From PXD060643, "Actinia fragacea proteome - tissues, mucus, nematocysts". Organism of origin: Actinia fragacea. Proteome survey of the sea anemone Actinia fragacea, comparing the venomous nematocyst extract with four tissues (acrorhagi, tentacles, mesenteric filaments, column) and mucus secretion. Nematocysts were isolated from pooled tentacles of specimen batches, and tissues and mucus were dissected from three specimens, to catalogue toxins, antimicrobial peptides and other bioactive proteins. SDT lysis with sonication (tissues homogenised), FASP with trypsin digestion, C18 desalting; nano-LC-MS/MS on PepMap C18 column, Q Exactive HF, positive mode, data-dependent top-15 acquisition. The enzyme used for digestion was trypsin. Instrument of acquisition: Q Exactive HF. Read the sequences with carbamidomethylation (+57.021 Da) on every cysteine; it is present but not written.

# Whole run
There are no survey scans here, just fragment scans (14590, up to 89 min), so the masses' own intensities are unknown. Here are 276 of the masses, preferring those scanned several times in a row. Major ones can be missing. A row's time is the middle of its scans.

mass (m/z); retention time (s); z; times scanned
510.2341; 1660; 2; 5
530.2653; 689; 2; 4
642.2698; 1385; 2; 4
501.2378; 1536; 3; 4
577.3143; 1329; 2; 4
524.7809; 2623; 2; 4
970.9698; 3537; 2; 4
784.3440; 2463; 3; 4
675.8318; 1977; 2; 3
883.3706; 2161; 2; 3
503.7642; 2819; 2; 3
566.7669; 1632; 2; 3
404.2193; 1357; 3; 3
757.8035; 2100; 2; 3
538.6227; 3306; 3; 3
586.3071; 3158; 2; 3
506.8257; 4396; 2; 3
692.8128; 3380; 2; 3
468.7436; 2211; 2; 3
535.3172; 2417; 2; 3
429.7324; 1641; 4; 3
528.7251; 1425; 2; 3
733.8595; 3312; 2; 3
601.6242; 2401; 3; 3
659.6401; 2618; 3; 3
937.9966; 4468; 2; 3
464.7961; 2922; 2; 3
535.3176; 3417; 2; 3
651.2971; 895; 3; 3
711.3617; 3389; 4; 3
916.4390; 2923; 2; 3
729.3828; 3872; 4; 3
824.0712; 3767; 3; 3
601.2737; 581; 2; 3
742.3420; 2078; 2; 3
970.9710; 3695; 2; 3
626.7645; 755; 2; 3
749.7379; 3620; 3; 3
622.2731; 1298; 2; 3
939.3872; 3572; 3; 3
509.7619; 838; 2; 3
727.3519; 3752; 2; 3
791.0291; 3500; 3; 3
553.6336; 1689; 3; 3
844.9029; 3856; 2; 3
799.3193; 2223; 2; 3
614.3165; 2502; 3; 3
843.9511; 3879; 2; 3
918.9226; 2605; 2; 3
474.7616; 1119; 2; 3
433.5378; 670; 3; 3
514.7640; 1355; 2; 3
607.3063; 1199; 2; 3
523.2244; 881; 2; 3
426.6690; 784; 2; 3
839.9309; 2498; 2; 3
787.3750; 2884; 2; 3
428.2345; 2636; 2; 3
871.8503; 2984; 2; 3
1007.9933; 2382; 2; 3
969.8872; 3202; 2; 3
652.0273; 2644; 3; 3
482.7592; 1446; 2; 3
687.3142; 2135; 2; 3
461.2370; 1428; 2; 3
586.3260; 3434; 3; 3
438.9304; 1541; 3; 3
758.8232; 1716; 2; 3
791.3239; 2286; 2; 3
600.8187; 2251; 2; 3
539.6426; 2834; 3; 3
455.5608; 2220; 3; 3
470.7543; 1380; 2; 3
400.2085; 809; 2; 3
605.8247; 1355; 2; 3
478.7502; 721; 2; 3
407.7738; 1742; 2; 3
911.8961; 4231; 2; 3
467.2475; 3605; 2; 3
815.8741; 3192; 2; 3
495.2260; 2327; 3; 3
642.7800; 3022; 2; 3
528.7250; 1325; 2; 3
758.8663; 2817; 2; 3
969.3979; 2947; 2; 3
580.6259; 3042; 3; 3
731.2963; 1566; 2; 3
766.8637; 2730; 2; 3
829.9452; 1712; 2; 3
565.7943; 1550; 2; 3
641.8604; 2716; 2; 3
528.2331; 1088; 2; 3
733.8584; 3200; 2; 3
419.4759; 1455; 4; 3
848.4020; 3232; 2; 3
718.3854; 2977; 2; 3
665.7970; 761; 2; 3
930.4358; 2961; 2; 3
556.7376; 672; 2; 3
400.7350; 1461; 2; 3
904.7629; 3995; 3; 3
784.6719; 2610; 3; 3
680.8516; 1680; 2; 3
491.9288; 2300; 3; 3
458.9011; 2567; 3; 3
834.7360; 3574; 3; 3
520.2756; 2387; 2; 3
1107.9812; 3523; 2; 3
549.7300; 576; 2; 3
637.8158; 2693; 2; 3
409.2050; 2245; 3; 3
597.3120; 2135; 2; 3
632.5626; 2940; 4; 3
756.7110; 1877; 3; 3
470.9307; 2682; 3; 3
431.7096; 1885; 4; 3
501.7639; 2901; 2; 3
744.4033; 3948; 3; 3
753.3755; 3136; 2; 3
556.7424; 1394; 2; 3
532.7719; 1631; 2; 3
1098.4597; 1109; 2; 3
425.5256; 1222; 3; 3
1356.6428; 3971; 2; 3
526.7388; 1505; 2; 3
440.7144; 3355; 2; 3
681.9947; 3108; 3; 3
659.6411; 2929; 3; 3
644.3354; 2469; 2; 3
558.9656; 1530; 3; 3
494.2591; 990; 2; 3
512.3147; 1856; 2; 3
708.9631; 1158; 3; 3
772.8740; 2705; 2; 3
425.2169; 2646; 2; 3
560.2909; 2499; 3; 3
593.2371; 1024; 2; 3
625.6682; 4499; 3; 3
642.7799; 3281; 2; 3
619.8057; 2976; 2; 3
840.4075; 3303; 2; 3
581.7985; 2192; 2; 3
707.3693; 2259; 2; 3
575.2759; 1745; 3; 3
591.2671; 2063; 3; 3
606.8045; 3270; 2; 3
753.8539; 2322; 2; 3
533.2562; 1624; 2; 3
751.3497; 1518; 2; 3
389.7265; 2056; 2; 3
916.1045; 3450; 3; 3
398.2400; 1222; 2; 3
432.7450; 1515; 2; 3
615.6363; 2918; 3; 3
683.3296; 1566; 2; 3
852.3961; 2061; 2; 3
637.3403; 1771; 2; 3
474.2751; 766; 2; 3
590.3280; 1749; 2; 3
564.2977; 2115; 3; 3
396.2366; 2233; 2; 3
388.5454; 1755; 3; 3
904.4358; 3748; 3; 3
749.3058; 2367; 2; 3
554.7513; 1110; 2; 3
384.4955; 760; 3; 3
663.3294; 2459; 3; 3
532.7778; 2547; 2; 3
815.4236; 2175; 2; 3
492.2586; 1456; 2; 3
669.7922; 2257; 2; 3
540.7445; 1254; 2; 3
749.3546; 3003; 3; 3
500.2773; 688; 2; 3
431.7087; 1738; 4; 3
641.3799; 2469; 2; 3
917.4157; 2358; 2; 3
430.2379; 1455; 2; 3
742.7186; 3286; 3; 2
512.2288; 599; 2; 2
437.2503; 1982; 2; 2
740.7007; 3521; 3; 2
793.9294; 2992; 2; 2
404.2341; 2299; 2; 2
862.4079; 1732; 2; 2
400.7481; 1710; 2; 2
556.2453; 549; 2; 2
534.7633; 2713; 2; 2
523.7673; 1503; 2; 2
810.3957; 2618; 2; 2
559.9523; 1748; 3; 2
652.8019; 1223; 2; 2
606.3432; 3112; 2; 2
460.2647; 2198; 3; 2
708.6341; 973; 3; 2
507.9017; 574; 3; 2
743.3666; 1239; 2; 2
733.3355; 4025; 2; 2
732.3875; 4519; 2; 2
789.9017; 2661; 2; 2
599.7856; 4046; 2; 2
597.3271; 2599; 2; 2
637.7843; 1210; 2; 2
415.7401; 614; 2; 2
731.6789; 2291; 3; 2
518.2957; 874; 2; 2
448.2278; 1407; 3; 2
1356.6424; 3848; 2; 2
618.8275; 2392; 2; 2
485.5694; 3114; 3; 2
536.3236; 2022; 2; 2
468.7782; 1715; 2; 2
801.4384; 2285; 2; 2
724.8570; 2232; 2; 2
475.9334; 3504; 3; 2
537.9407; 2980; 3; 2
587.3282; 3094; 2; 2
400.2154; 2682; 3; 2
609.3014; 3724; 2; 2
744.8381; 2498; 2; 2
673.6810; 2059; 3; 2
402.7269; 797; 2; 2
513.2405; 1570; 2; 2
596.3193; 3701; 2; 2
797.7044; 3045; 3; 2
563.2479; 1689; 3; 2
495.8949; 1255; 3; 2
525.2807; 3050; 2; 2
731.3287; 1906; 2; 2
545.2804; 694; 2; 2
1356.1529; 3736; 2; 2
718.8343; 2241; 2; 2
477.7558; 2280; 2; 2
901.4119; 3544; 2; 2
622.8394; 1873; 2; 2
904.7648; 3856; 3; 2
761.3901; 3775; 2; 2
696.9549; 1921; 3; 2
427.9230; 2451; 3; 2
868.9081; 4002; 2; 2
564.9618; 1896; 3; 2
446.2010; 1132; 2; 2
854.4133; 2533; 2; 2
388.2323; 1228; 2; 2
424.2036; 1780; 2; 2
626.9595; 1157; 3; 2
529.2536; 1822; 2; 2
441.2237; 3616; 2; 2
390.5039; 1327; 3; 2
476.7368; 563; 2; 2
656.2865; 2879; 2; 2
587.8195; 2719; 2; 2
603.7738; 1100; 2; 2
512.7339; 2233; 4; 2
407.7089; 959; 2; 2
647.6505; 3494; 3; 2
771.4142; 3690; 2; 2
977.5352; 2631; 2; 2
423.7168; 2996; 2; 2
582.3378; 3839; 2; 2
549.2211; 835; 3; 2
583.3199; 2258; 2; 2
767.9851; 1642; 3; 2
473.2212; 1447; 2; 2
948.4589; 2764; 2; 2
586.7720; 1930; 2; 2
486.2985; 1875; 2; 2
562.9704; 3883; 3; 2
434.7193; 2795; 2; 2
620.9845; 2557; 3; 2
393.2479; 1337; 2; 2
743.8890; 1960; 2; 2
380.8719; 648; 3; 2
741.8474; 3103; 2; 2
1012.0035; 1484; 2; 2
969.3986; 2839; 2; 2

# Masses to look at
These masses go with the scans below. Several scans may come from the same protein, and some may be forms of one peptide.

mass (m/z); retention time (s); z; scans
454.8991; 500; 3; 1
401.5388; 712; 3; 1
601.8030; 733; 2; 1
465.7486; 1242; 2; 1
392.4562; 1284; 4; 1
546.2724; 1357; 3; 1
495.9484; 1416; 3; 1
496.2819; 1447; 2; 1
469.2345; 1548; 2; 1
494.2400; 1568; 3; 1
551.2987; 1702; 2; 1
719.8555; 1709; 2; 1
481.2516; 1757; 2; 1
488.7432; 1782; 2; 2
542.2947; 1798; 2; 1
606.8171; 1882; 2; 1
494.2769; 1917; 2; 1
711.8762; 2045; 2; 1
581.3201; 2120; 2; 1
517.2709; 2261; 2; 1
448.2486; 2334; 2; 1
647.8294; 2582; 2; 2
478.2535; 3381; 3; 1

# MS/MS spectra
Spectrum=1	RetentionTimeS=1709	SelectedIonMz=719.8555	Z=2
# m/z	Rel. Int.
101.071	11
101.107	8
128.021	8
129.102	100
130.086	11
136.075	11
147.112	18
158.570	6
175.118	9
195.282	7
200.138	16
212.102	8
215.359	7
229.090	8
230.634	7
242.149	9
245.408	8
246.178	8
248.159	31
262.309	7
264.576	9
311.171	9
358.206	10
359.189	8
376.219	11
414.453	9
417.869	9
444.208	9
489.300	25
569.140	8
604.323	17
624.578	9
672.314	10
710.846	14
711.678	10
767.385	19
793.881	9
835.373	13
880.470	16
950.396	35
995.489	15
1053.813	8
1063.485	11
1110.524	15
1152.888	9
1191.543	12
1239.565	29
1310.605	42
Top candidate: KAEDDLYDLQTK (0.99)
Peak labels:
101.07 immonium Q
101.11 a(1)
129.10 y(1)-H2O
130.09 y(1)-NH3
136.08 immonium Y
147.11 y(1)
200.14 b(2)
242.15 int LQ
248.16 y(2)
311.17 b(3)-H2O
358.21 y(3)-H2O
359.19 y(3)-NH3
376.22 y(3)
444.21 b(4)
489.30 y(4)
604.32 y(5)
672.31 b(6)
710.85 prec-H2O++
767.39 y(6)
835.37 b(7)
880.47 y(7)
950.40 b(8)
995.49 y(8)
1063.49 b(9)
1110.52 y(9)
1191.54 b(10)
1239.57 y(10)
1310.61 y(11)

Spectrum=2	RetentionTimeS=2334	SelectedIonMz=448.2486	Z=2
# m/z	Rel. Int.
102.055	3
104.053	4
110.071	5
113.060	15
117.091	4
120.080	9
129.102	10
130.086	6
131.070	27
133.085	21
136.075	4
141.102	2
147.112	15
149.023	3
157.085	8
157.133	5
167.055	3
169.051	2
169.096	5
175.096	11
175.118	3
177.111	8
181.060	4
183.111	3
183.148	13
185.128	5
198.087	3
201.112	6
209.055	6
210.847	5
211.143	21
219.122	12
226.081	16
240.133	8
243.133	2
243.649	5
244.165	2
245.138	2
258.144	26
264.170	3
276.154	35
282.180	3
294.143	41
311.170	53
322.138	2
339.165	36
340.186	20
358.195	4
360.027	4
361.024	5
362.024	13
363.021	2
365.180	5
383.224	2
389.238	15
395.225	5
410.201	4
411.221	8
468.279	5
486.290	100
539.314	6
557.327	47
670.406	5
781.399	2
Top candidate: [Gln->pyro-Glu]-QNIAPLEK (0.99)
Peak labels:
102.06 immonium E
129.10 y(1)-H2O
130.09 y(1)-NH3
141.10 int AP-CO
147.11 y(1)
157.13 int IA-CO
169.10 int AP
183.15 int PL-CO
185.13 int IA
198.09 a(2)
209.06 b(2)-NH3
211.14 int PL
226.08 b(2)
243.13 int LE
243.65 y(4)++
258.14 y(2)-H2O
276.15 y(2)
282.18 int IAP
311.17 a(3)
322.14 b(3)-NH3
339.17 b(3)
340.19 int PLE
389.24 y(3)
410.20 b(4)
411.22 int APLE
468.28 y(4)-H2O
486.29 y(4)
539.31 y(5)-H2O
557.33 y(5)
670.41 y(6)

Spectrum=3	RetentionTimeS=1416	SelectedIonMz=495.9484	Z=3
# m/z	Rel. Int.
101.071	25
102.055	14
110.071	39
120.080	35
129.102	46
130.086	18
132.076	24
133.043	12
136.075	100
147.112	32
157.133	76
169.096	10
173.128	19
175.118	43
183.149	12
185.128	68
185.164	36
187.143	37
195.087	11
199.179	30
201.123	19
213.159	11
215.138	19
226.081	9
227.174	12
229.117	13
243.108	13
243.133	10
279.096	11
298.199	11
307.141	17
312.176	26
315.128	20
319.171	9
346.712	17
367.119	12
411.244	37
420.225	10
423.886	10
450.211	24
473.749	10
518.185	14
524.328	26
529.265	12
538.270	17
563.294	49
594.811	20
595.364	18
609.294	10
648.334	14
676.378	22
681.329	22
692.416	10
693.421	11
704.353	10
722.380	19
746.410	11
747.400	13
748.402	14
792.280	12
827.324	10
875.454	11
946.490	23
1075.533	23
Top candidate: IAILEAENTQQKK (0.99)
Peak labels:
101.07 immonium Q
102.06 immonium E
129.10 y(1)-H2O
130.09 y(1)-NH3
147.11 y(1)
157.13 a(2)
185.13 b(2)
315.13 int AEN
473.75 y(8)++
529.27 y(9)-H2O++
538.27 y(9)++
594.81 y(10)++
746.41 y(6)
875.45 y(7)
946.49 y(8)
1075.53 y(9)

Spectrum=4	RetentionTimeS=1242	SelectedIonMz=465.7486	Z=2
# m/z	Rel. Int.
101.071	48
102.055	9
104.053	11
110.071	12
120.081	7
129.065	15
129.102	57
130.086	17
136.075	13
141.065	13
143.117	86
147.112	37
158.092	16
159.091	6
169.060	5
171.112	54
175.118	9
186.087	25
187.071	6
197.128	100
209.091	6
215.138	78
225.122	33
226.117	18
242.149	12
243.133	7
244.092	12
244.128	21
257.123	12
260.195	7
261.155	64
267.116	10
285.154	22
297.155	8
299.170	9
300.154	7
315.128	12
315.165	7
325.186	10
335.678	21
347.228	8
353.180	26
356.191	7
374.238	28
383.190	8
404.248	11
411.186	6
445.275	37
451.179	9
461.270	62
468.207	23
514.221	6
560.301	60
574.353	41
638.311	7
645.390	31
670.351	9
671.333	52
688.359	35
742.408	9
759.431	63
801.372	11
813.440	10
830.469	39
Top candidate: ELQDALNK (0.99)
Peak labels:
101.07 immonium Q
102.06 a(1)
129.10 y(1)-H2O
130.09 y(1)-NH3
147.11 y(1)
215.14 a(2)
225.12 b(2)-H2O
243.13 b(2)
244.13 y(2)-NH3
261.16 y(2)
299.17 int ALN
300.15 int DAL
315.13 int QDA
335.68 y(6)-H2O++
353.18 b(3)-H2O
374.24 y(3)
445.28 y(4)
468.21 b(4)-H2O
560.30 y(5)
671.33 y(6)-NH3
688.36 y(6)
Likely also present: VANALGGSIK, charge 2, m/z 465.27; its peaks: b(2) 171.11, y(2) 260.20, b(3) 285.15, y(3) 347.23, b(4) 356.19, y(4) 404.25, y(5) 461.27, y(6) 574.35, y(7) 645.39, b(8) 670.35, y(8) 759.43, y(9) 830.47

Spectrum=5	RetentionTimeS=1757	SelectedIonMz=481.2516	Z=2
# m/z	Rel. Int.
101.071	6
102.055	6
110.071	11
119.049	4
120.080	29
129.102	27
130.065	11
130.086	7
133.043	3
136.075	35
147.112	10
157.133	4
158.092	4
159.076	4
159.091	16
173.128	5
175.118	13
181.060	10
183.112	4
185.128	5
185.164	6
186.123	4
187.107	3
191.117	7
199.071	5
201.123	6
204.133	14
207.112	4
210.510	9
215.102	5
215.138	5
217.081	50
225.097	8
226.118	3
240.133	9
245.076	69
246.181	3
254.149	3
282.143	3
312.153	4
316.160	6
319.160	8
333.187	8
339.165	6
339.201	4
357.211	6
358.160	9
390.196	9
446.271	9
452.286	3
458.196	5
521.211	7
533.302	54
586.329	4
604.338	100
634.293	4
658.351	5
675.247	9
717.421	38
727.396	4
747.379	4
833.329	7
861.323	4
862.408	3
Top candidate: DEIASLSAR (0.99)
Peak labels:
102.06 immonium E
157.13 int IA-CO
158.09 y(1)-NH3
159.08 int AS
173.13 int SL-CO
175.12 y(1)
183.11 int SL-H2O
185.13 int IA
201.12 int SL
217.08 a(2)
245.08 b(2)
316.16 y(3)-NH3
333.19 y(3)
358.16 b(3)
446.27 y(4)
533.30 y(5)
586.33 y(6)-H2O
604.34 y(6)
717.42 y(7)
Likely also present: VDLIGCRE, charge 2, m/z 481.24; its peaks: b(2) 215.10, y(4) 521.21, y(5) 634.29, y(6) 747.38, y(7) 862.41

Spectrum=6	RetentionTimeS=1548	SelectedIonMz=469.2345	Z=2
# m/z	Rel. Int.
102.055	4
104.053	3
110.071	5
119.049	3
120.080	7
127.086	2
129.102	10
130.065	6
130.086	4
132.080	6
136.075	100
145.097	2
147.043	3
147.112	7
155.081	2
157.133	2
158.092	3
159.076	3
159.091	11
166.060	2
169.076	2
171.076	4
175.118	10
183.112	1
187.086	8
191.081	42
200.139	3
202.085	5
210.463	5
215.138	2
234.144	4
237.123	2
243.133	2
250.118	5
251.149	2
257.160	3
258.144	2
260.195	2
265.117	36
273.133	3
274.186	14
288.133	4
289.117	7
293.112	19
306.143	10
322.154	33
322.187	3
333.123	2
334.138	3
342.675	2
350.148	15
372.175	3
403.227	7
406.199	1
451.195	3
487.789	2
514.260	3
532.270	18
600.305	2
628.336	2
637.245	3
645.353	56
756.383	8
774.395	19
Top candidate: YEIEEVR (0.98)
Peak labels:
102.06 immonium E
136.08 immonium Y
158.09 y(1)-NH3
175.12 y(1)
215.14 int EI-CO
243.13 int EI
257.16 y(2)-NH3
265.12 a(2)
274.19 y(2)
293.11 b(2)
372.18 int EIE
403.23 y(3)
406.20 b(3)
514.26 y(4)-H2O
532.27 y(4)
645.35 y(5)
756.38 y(6)-H2O
774.40 y(6)

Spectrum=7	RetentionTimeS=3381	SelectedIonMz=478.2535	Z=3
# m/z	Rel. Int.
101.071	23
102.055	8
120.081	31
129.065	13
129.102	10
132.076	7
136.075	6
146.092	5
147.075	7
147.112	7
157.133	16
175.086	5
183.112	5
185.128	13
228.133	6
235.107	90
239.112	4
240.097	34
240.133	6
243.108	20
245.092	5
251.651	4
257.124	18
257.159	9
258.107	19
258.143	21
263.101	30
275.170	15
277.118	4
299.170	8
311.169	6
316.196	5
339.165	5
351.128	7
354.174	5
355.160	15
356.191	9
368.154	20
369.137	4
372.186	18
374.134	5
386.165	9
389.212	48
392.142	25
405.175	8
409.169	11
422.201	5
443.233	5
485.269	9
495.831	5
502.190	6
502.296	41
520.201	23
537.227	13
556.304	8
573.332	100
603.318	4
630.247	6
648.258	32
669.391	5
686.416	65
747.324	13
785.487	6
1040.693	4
Top candidate: DFEQQVLALNQK (0.99)
Peak labels:
101.07 immonium Q
102.06 immonium E
120.08 immonium F
129.10 y(1)-H2O
147.11 y(1)
157.13 int LA-CO
185.13 int LA
228.13 int QV
235.11 a(2)
240.10 int EQ-H2O
243.11 int NQ
245.09 b(2)-H2O
251.65 y(4)++
257.12 int QQ
257.16 y(2)-H2O
258.11 int EQ
258.14 y(2)-NH3
263.10 b(2)
275.17 y(2)
277.12 int FE
299.17 int ALN
356.19 int QQV
368.15 int EQQ-H2O
372.19 y(3)-NH3
374.13 b(3)-H2O
386.17 int EQQ
389.21 y(3)
392.14 b(3)
405.18 int FEQ
485.27 y(4)-NH3
502.19 b(4)-H2O
502.30 y(4)
520.20 b(4)
556.30 y(5)-NH3
573.33 y(5)
630.25 b(5)-H2O
648.26 b(5)
669.39 y(6)-NH3
686.42 y(6)
747.32 b(6)
785.49 y(7)

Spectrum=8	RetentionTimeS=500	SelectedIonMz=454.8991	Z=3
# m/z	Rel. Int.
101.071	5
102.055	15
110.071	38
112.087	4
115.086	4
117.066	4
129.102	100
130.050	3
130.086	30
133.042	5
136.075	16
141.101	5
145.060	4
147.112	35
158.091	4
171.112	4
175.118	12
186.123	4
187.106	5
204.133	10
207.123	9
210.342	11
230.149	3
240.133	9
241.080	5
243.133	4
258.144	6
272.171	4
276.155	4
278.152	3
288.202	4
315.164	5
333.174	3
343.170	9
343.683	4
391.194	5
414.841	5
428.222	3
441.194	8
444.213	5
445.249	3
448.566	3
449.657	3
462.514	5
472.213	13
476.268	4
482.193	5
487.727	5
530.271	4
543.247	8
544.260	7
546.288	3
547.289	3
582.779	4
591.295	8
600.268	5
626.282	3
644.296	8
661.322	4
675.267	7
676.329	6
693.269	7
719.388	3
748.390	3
Top candidate: RADEATKDSLEK (0.99)
Peak labels:
102.06 immonium E
112.09 immonium R-NH3
129.10 y(1)-H2O
130.09 y(1)-NH3
147.11 y(1)
258.14 y(2)-H2O
276.16 y(2)
343.17 b(3)
444.21 b(8)++
472.21 b(4)
476.27 y(4)
487.73 b(9)++
543.25 b(5)
591.30 y(5)
626.28 b(6)-H2O
644.30 b(6)
719.39 y(6)

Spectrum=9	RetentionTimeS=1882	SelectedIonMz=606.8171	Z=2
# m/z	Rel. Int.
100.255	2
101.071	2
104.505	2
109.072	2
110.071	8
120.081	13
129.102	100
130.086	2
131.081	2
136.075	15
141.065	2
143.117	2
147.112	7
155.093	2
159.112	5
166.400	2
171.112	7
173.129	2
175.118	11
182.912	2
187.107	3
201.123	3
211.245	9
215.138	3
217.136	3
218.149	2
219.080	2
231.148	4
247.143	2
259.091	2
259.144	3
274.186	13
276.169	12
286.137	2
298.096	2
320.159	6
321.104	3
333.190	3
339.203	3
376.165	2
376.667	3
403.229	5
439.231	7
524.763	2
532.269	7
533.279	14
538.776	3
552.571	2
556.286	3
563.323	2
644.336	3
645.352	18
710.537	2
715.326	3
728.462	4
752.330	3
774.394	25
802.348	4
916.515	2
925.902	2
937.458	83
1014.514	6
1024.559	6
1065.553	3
Against scan 6, the neutral mass is about 275.17 Da heavier. The peaks in common include that scan's y(1), y(2), y(3), y(4), y(5) and y(6).
Top candidate: FKYEIEEVR (0.99)
Peak labels:
120.08 immonium F
136.08 immonium Y
175.12 y(1)
259.09 int EE
259.14 b(2)-NH3
274.19 y(2)
276.17 b(2)
403.23 y(3)
439.23 b(3)
524.76 y(8)-NH3++
532.27 y(4)
533.28 y(8)++
645.35 y(5)
774.39 y(6)
937.46 y(7)
1065.55 y(8)

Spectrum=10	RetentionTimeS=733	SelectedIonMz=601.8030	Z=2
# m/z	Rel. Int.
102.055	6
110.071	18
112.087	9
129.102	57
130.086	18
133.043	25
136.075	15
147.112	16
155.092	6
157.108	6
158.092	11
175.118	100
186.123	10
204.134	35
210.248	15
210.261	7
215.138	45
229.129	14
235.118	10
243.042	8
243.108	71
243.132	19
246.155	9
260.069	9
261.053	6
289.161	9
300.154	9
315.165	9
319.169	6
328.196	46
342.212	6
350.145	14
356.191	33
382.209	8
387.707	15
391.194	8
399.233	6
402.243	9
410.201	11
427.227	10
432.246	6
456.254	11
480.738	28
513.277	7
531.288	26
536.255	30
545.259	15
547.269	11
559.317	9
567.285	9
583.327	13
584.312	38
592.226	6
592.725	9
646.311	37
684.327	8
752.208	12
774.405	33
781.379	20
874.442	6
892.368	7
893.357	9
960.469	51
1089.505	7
Top candidate: LEGEKDEINR (0.99)
Peak labels:
102.06 immonium E
112.09 immonium R-NH3
157.11 y(1)-H2O
158.09 y(1)-NH3
175.12 y(1)
215.14 a(2)
243.13 b(2)
289.16 y(2)
300.15 b(3)
315.17 int GEK
387.71 y(6)++
402.24 y(3)
480.74 y(8)++
513.28 y(4)-H2O
531.29 y(4)
536.26 y(9)-H2O++
545.26 y(9)++
646.31 y(5)
774.41 y(6)
960.47 y(8)
1089.51 y(9)

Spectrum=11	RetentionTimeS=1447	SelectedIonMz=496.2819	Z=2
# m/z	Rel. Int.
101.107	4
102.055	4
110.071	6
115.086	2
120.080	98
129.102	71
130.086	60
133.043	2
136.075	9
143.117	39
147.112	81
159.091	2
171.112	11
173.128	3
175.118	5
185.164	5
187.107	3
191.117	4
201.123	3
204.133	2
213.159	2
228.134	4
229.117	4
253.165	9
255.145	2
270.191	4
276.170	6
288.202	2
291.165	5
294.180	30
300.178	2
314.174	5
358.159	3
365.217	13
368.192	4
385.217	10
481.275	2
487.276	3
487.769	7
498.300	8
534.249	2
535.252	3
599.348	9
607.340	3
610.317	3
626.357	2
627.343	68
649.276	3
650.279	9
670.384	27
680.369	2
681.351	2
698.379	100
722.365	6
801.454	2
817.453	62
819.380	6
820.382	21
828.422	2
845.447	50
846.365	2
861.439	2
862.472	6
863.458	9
Top candidate: IRDLEAFK (0.99)
Peak labels:
101.11 immonium K
102.06 immonium E
120.08 immonium F
129.10 y(1)-H2O
130.09 y(1)-NH3
147.11 y(1)
201.12 int DL-CO
229.12 int DL
253.17 b(2)-NH3
270.19 b(2)
276.17 y(2)-H2O
294.18 y(2)
314.17 b(5)++
358.16 int DLE
365.22 y(3)
368.19 b(3)-NH3
385.22 b(3)
481.28 b(4)-NH3
487.28 prec-H2O++
487.77 prec-NH3++
498.30 b(4)
599.35 a(5)
607.34 y(5)
610.32 b(5)-NH3
627.34 b(5)
670.38 a(6)
680.37 b(6)-H2O
681.35 b(6)-NH3
698.38 b(6)
722.37 y(6)
817.45 a(7)
828.42 b(7)-NH3
845.45 b(7)
861.44 y(7)-NH3

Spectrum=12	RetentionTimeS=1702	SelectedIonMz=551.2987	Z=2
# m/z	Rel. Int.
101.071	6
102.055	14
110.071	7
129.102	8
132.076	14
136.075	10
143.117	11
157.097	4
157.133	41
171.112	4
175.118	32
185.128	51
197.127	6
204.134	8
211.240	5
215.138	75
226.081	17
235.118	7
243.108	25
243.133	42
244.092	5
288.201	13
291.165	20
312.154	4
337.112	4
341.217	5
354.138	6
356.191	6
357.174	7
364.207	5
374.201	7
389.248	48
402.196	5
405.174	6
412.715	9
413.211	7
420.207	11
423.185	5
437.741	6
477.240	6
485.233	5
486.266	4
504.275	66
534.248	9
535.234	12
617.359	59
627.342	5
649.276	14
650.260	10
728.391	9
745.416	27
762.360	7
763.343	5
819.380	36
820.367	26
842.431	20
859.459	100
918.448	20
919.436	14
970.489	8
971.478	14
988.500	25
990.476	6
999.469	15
Top candidate: LENQIDTLR (0.99)
Peak labels:
101.07 immonium Q
102.06 immonium E
175.12 y(1)
215.14 a(2)
226.08 int EN-H2O
243.11 int NQ
243.13 b(2)
244.09 int EN
288.20 y(2)
356.19 int NQI
357.17 b(3)
364.21 y(6)-H2O++
389.25 y(3)
485.23 b(4)
486.27 y(4)-H2O
504.28 y(4)
617.36 y(5)
728.39 y(6)-NH3
745.42 y(6)
842.43 y(7)-NH3
859.46 y(7)
970.49 y(8)-H2O
971.48 y(8)-NH3
988.50 y(8)

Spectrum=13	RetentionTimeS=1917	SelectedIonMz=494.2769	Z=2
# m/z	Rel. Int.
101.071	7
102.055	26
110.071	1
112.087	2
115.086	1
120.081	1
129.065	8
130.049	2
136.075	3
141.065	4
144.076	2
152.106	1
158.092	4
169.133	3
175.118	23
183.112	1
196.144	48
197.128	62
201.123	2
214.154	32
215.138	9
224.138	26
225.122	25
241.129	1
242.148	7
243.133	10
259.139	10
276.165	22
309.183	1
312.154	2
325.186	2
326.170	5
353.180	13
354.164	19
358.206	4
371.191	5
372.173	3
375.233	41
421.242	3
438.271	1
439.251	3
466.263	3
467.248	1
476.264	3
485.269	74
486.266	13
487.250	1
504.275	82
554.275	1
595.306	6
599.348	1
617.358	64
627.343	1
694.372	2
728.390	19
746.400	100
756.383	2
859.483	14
Top candidate: unassigned

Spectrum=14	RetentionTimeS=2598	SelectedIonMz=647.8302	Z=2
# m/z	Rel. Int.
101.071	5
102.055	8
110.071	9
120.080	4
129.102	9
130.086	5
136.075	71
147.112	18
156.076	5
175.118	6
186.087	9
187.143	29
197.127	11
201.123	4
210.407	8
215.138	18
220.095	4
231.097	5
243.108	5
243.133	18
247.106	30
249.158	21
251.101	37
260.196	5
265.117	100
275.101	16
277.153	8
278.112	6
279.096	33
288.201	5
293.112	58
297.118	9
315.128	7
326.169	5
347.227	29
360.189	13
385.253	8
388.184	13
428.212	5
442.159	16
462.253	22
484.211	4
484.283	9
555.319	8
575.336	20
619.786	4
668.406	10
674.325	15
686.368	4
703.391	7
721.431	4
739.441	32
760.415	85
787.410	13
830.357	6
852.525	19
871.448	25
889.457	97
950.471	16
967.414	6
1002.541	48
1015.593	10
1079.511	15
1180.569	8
Top candidate: EYIEGQLDSLK (0.99)
Peak labels:
101.07 immonium Q
102.06 a(1)
129.10 y(1)-H2O
130.09 y(1)-NH3
136.08 immonium Y
147.11 y(1)
186.09 int GQ
201.12 int SL
215.14 int IE-CO
243.13 int IE
249.16 int YI-CO
260.20 y(2)
265.12 a(2)
275.10 b(2)-H2O
277.15 int YI
293.11 b(2)
297.12 int EGQ-H2O
315.13 int EGQ
347.23 y(3)
388.18 b(3)-H2O
428.21 int IEGQ
462.25 y(4)
575.34 y(5)
686.37 y(6)-NH3
703.39 y(6)
760.42 y(7)
871.45 y(8)-H2O
889.46 y(8)
1002.54 y(9)
Likely also present: DYYLALAHTVK, charge 2, m/z 647.35; its peaks: b(2) 279.10, b(3) 442.16, y(4) 484.28, y(5) 555.32, y(6) 668.41, y(7) 739.44, y(8) 852.53, y(9) 1015.59

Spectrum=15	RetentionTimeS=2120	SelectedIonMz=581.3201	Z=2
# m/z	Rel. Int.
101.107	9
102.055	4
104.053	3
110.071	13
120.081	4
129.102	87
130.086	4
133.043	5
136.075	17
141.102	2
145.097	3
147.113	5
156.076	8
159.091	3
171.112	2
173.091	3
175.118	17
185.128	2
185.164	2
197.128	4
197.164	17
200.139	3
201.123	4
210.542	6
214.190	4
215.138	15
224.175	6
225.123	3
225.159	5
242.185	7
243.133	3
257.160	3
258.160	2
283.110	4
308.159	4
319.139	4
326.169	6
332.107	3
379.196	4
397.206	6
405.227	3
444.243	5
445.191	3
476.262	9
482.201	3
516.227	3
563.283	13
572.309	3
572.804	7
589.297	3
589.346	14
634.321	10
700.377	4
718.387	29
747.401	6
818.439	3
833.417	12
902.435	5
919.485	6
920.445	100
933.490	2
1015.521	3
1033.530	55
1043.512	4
Top candidate: KLSDELAMVR (0.99)
Peak labels:
101.11 a(1)
102.06 immonium E
104.05 immonium M
175.12 y(1)
185.13 int LA
201.12 int LS
214.19 a(2)
215.14 int EL-CO
224.18 b(2)-H2O
225.12 int EL-H2O
225.16 b(2)-NH3
242.19 b(2)
243.13 int EL
257.16 y(2)-NH3
332.11 int SDE
405.23 y(3)
444.24 b(4)
445.19 int LSDE
476.26 y(4)
572.31 prec-H2O++
572.80 prec-NH3++
589.35 y(5)
700.38 y(6)-H2O
718.39 y(6)
833.42 y(7)
902.44 y(8)-H2O
920.45 y(8)
1015.52 y(9)-H2O
1033.53 y(9)

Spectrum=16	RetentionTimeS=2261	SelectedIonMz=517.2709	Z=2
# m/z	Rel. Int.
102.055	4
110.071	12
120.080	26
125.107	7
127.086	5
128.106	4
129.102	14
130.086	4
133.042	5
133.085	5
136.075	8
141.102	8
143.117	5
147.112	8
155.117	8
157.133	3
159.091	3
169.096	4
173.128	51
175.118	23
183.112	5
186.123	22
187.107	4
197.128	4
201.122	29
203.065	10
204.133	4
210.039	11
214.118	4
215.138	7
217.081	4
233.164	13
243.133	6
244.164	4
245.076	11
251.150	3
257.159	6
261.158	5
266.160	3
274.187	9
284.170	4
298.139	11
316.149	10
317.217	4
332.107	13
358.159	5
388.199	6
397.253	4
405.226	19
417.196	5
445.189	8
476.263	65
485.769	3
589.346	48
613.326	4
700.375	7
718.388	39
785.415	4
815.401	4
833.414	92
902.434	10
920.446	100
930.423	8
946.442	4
Compared with scan 15, the neutral mass is about 128.10 Da lighter. Shared peaks include that scan's y(1), y(3), y(4), y(5), y(6), y(7) and y(8). Shifted by that mass: scan 15's b(4) to 316.15 (b(3) here).
Top candidate: LSDELAMVR (0.99)
Peak labels:
102.06 immonium E
173.13 a(2)
175.12 y(1)
183.11 b(2)-H2O
201.12 b(2)
203.07 int SD
215.14 int EL-CO
217.08 int DE-CO
243.13 int EL
245.08 int DE
257.16 y(2)-NH3
274.19 y(2)
298.14 b(3)-H2O
316.15 b(3)
332.11 int SDE
358.16 int DEL
388.20 y(3)-NH3
405.23 y(3)
417.20 a(4)
445.19 b(4)
476.26 y(4)
589.35 y(5)
700.38 y(6)-H2O
718.39 y(6)
815.40 y(7)-H2O
833.41 y(7)
902.43 y(8)-H2O
920.45 y(8)

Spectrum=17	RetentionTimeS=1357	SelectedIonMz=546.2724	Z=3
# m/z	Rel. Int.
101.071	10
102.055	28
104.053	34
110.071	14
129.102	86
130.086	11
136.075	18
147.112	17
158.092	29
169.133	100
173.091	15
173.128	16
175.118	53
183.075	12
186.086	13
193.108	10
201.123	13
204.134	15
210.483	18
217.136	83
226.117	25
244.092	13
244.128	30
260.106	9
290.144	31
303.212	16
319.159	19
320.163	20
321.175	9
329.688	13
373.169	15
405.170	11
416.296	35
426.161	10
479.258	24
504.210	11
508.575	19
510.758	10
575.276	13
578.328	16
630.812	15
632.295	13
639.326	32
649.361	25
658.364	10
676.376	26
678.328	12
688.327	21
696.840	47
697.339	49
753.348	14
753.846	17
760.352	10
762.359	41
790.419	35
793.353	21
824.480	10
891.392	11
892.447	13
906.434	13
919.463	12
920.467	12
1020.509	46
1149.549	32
Top candidate: LMDKETENEMLKR (0.99)
Peak labels:
102.06 immonium E
104.05 immonium M
158.09 y(1)-NH3
175.12 y(1)
217.14 a(2)
244.09 int EN
244.13 int DK
303.21 y(2)
329.69 y(5)-H2O++
373.17 int DKE
416.30 y(3)
504.21 int MDKE
508.58 y(12)+++
510.76 y(8)++
575.28 y(9)++
630.81 y(10)-NH3++
639.33 y(10)++
658.36 y(5)-H2O
676.38 y(5)
688.33 y(11)-NH3++
696.84 y(11)++
697.34 y(11)++ isotope
753.35 y(12)-H2O++
753.85 y(12)-NH3++
762.36 y(12)++
790.42 y(6)
919.46 y(7)
920.47 y(7) isotope
1020.51 y(8)
1149.55 y(9)

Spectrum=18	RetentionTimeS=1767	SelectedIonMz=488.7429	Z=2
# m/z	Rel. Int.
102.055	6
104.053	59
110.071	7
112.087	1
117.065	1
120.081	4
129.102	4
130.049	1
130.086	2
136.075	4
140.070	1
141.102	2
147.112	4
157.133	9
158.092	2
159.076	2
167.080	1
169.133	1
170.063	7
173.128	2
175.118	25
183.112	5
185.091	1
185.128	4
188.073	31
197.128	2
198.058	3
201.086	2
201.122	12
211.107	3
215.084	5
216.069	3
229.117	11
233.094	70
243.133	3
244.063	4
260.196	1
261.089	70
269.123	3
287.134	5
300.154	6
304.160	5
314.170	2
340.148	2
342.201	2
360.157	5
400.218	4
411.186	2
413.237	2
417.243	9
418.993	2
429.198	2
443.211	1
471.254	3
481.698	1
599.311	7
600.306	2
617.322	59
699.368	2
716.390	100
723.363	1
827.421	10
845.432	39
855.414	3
Top candidate: MEVEALER (0.90)
Peak labels:
102.06 immonium E
104.05 immonium M
112.09 immonium R-NH3
157.13 int AL-CO
158.09 y(1)-NH3
175.12 y(1)
185.13 int AL
201.09 int EA
201.12 int EV-CO
211.11 int EV-H2O
229.12 int EV
233.09 a(2)
243.13 int LE
261.09 b(2)
287.13 y(2)-NH3
300.15 int VEA
304.16 y(2)
314.17 int EAL
360.16 b(3)
400.22 y(3)-NH3
413.24 int VEAL
417.24 y(3)
429.20 int EVEA
443.21 int EALE
471.25 y(4)-NH3
599.31 y(5)-H2O
617.32 y(5)
699.37 y(6)-NH3
716.39 y(6)
827.42 y(7)-H2O
845.43 y(7)

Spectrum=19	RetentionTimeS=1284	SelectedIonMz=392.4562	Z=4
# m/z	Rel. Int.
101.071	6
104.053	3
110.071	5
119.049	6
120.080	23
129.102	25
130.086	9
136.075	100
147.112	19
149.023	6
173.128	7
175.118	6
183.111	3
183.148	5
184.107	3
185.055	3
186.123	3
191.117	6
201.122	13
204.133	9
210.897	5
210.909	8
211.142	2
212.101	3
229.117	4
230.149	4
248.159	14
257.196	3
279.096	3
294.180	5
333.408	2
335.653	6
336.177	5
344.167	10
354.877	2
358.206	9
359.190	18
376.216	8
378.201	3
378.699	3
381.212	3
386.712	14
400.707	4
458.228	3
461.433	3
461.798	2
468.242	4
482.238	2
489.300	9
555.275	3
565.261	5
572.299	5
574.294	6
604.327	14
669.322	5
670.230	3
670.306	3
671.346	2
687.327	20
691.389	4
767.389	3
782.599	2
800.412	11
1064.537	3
Against scan 1, this peptide measures about 128.10 Da heavier. Recurring here: that scan's y(1), y(2), y(3), y(4), y(5) and y(6). Moved by the same mass: scan 1's b(4) to 572.30 (b(5) here), b(6) to 800.41 (b(7) here).
Top candidate: KKAEDDLYDLQTK (0.99)
Peak labels:
101.07 immonium Q
129.10 b(2)++
130.09 y(1)-NH3
136.08 immonium Y
147.11 y(1)
201.12 int DL-CO
229.12 int DL
230.15 y(2)-H2O
248.16 y(2)
257.20 b(2)
279.10 int YD
335.65 b(6)-NH3++
344.17 b(6)++
358.21 y(3)-H2O
359.19 y(3)-NH3
376.22 y(3)
400.71 b(7)++
482.24 b(8)++
489.30 y(4)
555.28 b(5)-NH3
572.30 b(5)
604.33 y(5)
669.32 b(6)-H2O
670.31 b(6)-NH3
687.33 b(6)
767.39 y(6)
800.41 b(7)

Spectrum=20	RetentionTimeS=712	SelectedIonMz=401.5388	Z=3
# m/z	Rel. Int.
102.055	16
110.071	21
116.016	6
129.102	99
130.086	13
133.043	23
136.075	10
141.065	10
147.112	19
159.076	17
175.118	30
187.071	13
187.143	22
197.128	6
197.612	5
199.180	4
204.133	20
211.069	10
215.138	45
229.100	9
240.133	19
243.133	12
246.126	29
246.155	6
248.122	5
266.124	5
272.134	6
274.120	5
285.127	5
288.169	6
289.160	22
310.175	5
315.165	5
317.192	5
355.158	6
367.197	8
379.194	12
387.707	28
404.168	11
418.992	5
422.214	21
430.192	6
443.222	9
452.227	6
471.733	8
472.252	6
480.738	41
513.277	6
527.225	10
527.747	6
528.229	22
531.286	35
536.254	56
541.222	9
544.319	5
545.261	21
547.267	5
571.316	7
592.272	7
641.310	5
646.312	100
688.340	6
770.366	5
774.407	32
Same neutral mass as scan 10, at another charge and at about the same time. Shared peaks include that scan's y(1), y(2), y(4), y(5), y(6), y(6)++, y(8)++ and y(9)++.
Top candidate: LEGEKDEINR (0.99)
Peak labels:
102.06 immonium E
159.08 int EG-CO
175.12 y(1)
187.07 int EG
215.14 a(2)
243.13 b(2)
272.13 y(2)-NH3
289.16 y(2)
315.17 int GEK
379.19 y(6)-NH3++
387.71 y(6)++
430.19 int GEKD
443.22 y(7)-H2O++
452.23 y(7)++
471.73 y(8)-H2O++
480.74 y(8)++
513.28 y(4)-H2O
531.29 y(4)
536.25 y(9)-H2O++
545.26 y(9)++
646.31 y(5)
774.41 y(6)

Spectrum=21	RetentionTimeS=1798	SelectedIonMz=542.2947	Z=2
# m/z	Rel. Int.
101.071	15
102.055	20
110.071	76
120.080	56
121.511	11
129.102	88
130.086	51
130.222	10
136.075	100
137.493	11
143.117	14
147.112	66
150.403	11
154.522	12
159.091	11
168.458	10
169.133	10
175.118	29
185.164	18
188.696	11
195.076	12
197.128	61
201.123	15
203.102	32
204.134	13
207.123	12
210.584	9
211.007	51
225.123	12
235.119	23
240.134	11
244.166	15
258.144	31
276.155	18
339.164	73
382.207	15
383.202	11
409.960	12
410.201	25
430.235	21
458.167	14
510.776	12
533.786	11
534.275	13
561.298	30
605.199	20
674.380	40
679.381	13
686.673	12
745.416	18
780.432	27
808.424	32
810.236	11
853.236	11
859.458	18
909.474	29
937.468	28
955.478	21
Top candidate: [Gln->pyro-Glu]-QLNALREEK (0.99)
Peak labels:
101.07 immonium Q
102.06 immonium E
129.10 y(1)-H2O
130.09 y(1)-NH3
147.11 y(1)
197.13 a(2)
225.12 b(2)
258.14 y(2)-H2O
276.16 y(2)
339.16 b(3)
382.21 a(4)
410.20 b(4)
430.24 y(7)++
561.30 y(4)
674.38 y(5)
679.38 b(6)
745.42 y(6)
780.43 a(7)
808.42 b(7)
859.46 y(7)
909.47 a(8)
937.47 b(8)

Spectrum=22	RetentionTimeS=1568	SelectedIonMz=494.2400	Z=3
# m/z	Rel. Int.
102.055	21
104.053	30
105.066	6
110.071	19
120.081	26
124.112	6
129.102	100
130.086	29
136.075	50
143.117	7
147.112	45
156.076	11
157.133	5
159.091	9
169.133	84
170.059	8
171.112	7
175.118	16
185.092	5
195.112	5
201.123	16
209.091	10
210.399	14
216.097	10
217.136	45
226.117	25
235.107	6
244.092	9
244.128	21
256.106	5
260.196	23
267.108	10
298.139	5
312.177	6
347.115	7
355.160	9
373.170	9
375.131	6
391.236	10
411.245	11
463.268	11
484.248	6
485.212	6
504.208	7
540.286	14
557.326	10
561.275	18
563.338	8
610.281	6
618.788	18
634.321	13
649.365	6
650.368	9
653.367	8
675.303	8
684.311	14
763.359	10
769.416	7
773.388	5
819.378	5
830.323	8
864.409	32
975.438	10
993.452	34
Against scan 17, this peptide measures about 156.10 Da lighter. Moved by the same mass: scan 17's y(2) to 147.11 (y(1) here), y(3) to 260.20 (y(2) here), y(6) to 634.32 (y(5) here), y(7) to 763.36 (y(6) here), y(8) to 864.41 (y(7) here).
Top candidate: LMDKETENEMLK (0.99)
Peak labels:
102.06 immonium E
104.05 immonium M
129.10 y(1)-H2O
130.09 y(1)-NH3
147.11 y(1)
217.14 a(2)
260.20 y(2)
355.16 int DKE-H2O
373.17 int DKE
375.13 int NEM
391.24 y(3)
504.21 int MDKE
561.28 y(9)++
610.28 y(10)-NH3++
618.79 y(10)++
634.32 y(5)
675.30 y(11)-H2O++
684.31 y(11)++
763.36 y(6)
864.41 y(7)
975.44 y(8)-H2O
993.45 y(8)
Likely also present: HEAFETDLEVHR, charge 3, m/z 494.90; its peaks: y(1) 175.12, b(2) 267.11, y(2) 312.18, y(3) 411.25, b(4) 485.21, y(4) 540.29, y(5) 653.37, b(7) 830.32

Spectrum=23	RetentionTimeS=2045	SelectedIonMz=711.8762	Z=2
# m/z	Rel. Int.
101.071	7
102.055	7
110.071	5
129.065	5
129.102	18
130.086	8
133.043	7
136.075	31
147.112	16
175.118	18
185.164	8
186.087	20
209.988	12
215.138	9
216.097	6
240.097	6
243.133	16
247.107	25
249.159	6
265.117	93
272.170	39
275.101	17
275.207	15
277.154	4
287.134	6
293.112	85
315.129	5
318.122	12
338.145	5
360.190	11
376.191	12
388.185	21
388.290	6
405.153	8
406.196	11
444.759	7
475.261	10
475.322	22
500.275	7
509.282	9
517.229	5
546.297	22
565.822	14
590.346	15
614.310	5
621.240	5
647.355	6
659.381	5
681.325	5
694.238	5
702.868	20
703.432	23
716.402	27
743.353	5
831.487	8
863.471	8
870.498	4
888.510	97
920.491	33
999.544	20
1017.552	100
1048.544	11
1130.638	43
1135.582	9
Compared with scan 14, this peptide measures about 128.09 Da heavier. Shared peaks include scan 14's b(2) and y(1). Moved by the same mass: scan 14's y(2) to 388.29 (y(3) here), y(3) to 475.32 (y(4) here), y(4) to 590.35 (y(5) here), y(5) to 703.43 (y(6) here), y(6) to 831.49 (y(7) here).
Top candidate: EYIEGQLDSLKK (0.99)
Peak labels:
101.07 immonium Q
102.06 a(1)
129.10 y(1)-H2O
130.09 y(1)-NH3
136.08 immonium Y
147.11 y(1)
186.09 int GQ
215.14 int IE-CO
243.13 int IE
249.16 int YI-CO
265.12 a(2)
275.10 b(2)-H2O
275.21 y(2)
277.15 int YI
293.11 b(2)
315.13 int EGQ
388.19 b(3)-H2O
388.29 y(3)
406.20 b(3)
444.76 y(8)++
475.32 y(4)
500.28 y(9)-H2O++
509.28 y(9)++
517.23 b(4)-H2O
565.82 y(10)++
590.35 y(5)
647.36 y(11)++
702.87 prec-H2O++
703.43 y(6)
831.49 y(7)
870.50 y(8)-H2O
888.51 y(8)
999.54 y(9)-H2O
1017.55 y(9)
1130.64 y(10)

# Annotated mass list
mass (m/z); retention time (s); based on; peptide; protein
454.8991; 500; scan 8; RADEATKDSLEK; Major antigen-like (A0A6P8ILG1)
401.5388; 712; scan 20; LEGEKDEINR; Major antigen-like (A0A6P8ILG1)
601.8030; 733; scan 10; LEGEKDEINR; Major antigen-like (A0A6P8ILG1)
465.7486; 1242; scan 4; ELQDALNK; Major antigen-like (A0A6P8ILG1)
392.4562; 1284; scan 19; KKAEDDLYDLQTK; Major antigen-like (A0A6P8ILG1)
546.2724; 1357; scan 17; LMDKETENEMLKR; Major antigen-like (A0A6P8ILG1)
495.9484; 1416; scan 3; IAILEAENTQQKK; Major antigen-like (A0A6P8ILG1)
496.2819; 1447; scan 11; IRDLEAFK; Major antigen-like (A0A6P8ILG1)
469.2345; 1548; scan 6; YEIEEVR; Major antigen-like (A0A6P8ILG1)
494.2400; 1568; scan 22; LMDKETENEMLK; Major antigen-like (A0A6P8ILG1)
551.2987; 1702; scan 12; LENQIDTLR; Major antigen-like (A0A6P8ILG1)
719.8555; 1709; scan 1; KAEDDLYDLQTK; Major antigen-like (A0A6P8ILG1)
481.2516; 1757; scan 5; DEIASLSAR; Major antigen-like (A0A6P8ILG1)
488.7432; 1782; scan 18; MEVEALER; Major antigen-like (A0A6P8ILG1)
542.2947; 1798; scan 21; [Gln->pyro-Glu]-QLNALREEK; Major antigen-like (A0A6P8ILG1)
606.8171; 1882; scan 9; FKYEIEEVR; Major antigen-like (A0A6P8ILG1)
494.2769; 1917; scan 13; not assigned; -
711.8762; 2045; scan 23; EYIEGQLDSLKK; Major antigen-like (A0A6P8ILG1)
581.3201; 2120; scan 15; KLSDELAMVR; Major antigen-like (A0A6P8ILG1)
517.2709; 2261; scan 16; LSDELAMVR; Major antigen-like (A0A6P8ILG1)
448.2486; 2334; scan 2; [Gln->pyro-Glu]-QNIAPLEK; Major antigen-like (A0A6P8ILG1)
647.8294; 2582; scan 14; EYIEGQLDSLK; Major antigen-like (A0A6P8ILG1)
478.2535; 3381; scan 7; DFEQQVLALNQK; Major antigen-like (A0A6P8ILG1)

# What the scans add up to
- Scans 1, 2, 3, 4, 5, 6, 7, 8, 9, 10, 11, 12, 14, 15, 16, 17, 18, 19, 20, 21, 22 and 23: 21 peptides of Major antigen-like (LOC116302485, A0A6P8ILG1, Actinia tenebrosa). These scans cover residues 72-80, 117-126, 129-141, 216-224, 479-486, 672-683, 690-697, 732-743, 904-913, 937-949, 953-961, 985-997, 1286-1293, 1361-1368, 1385-1396 and 1481-1489 of its 2835 residues.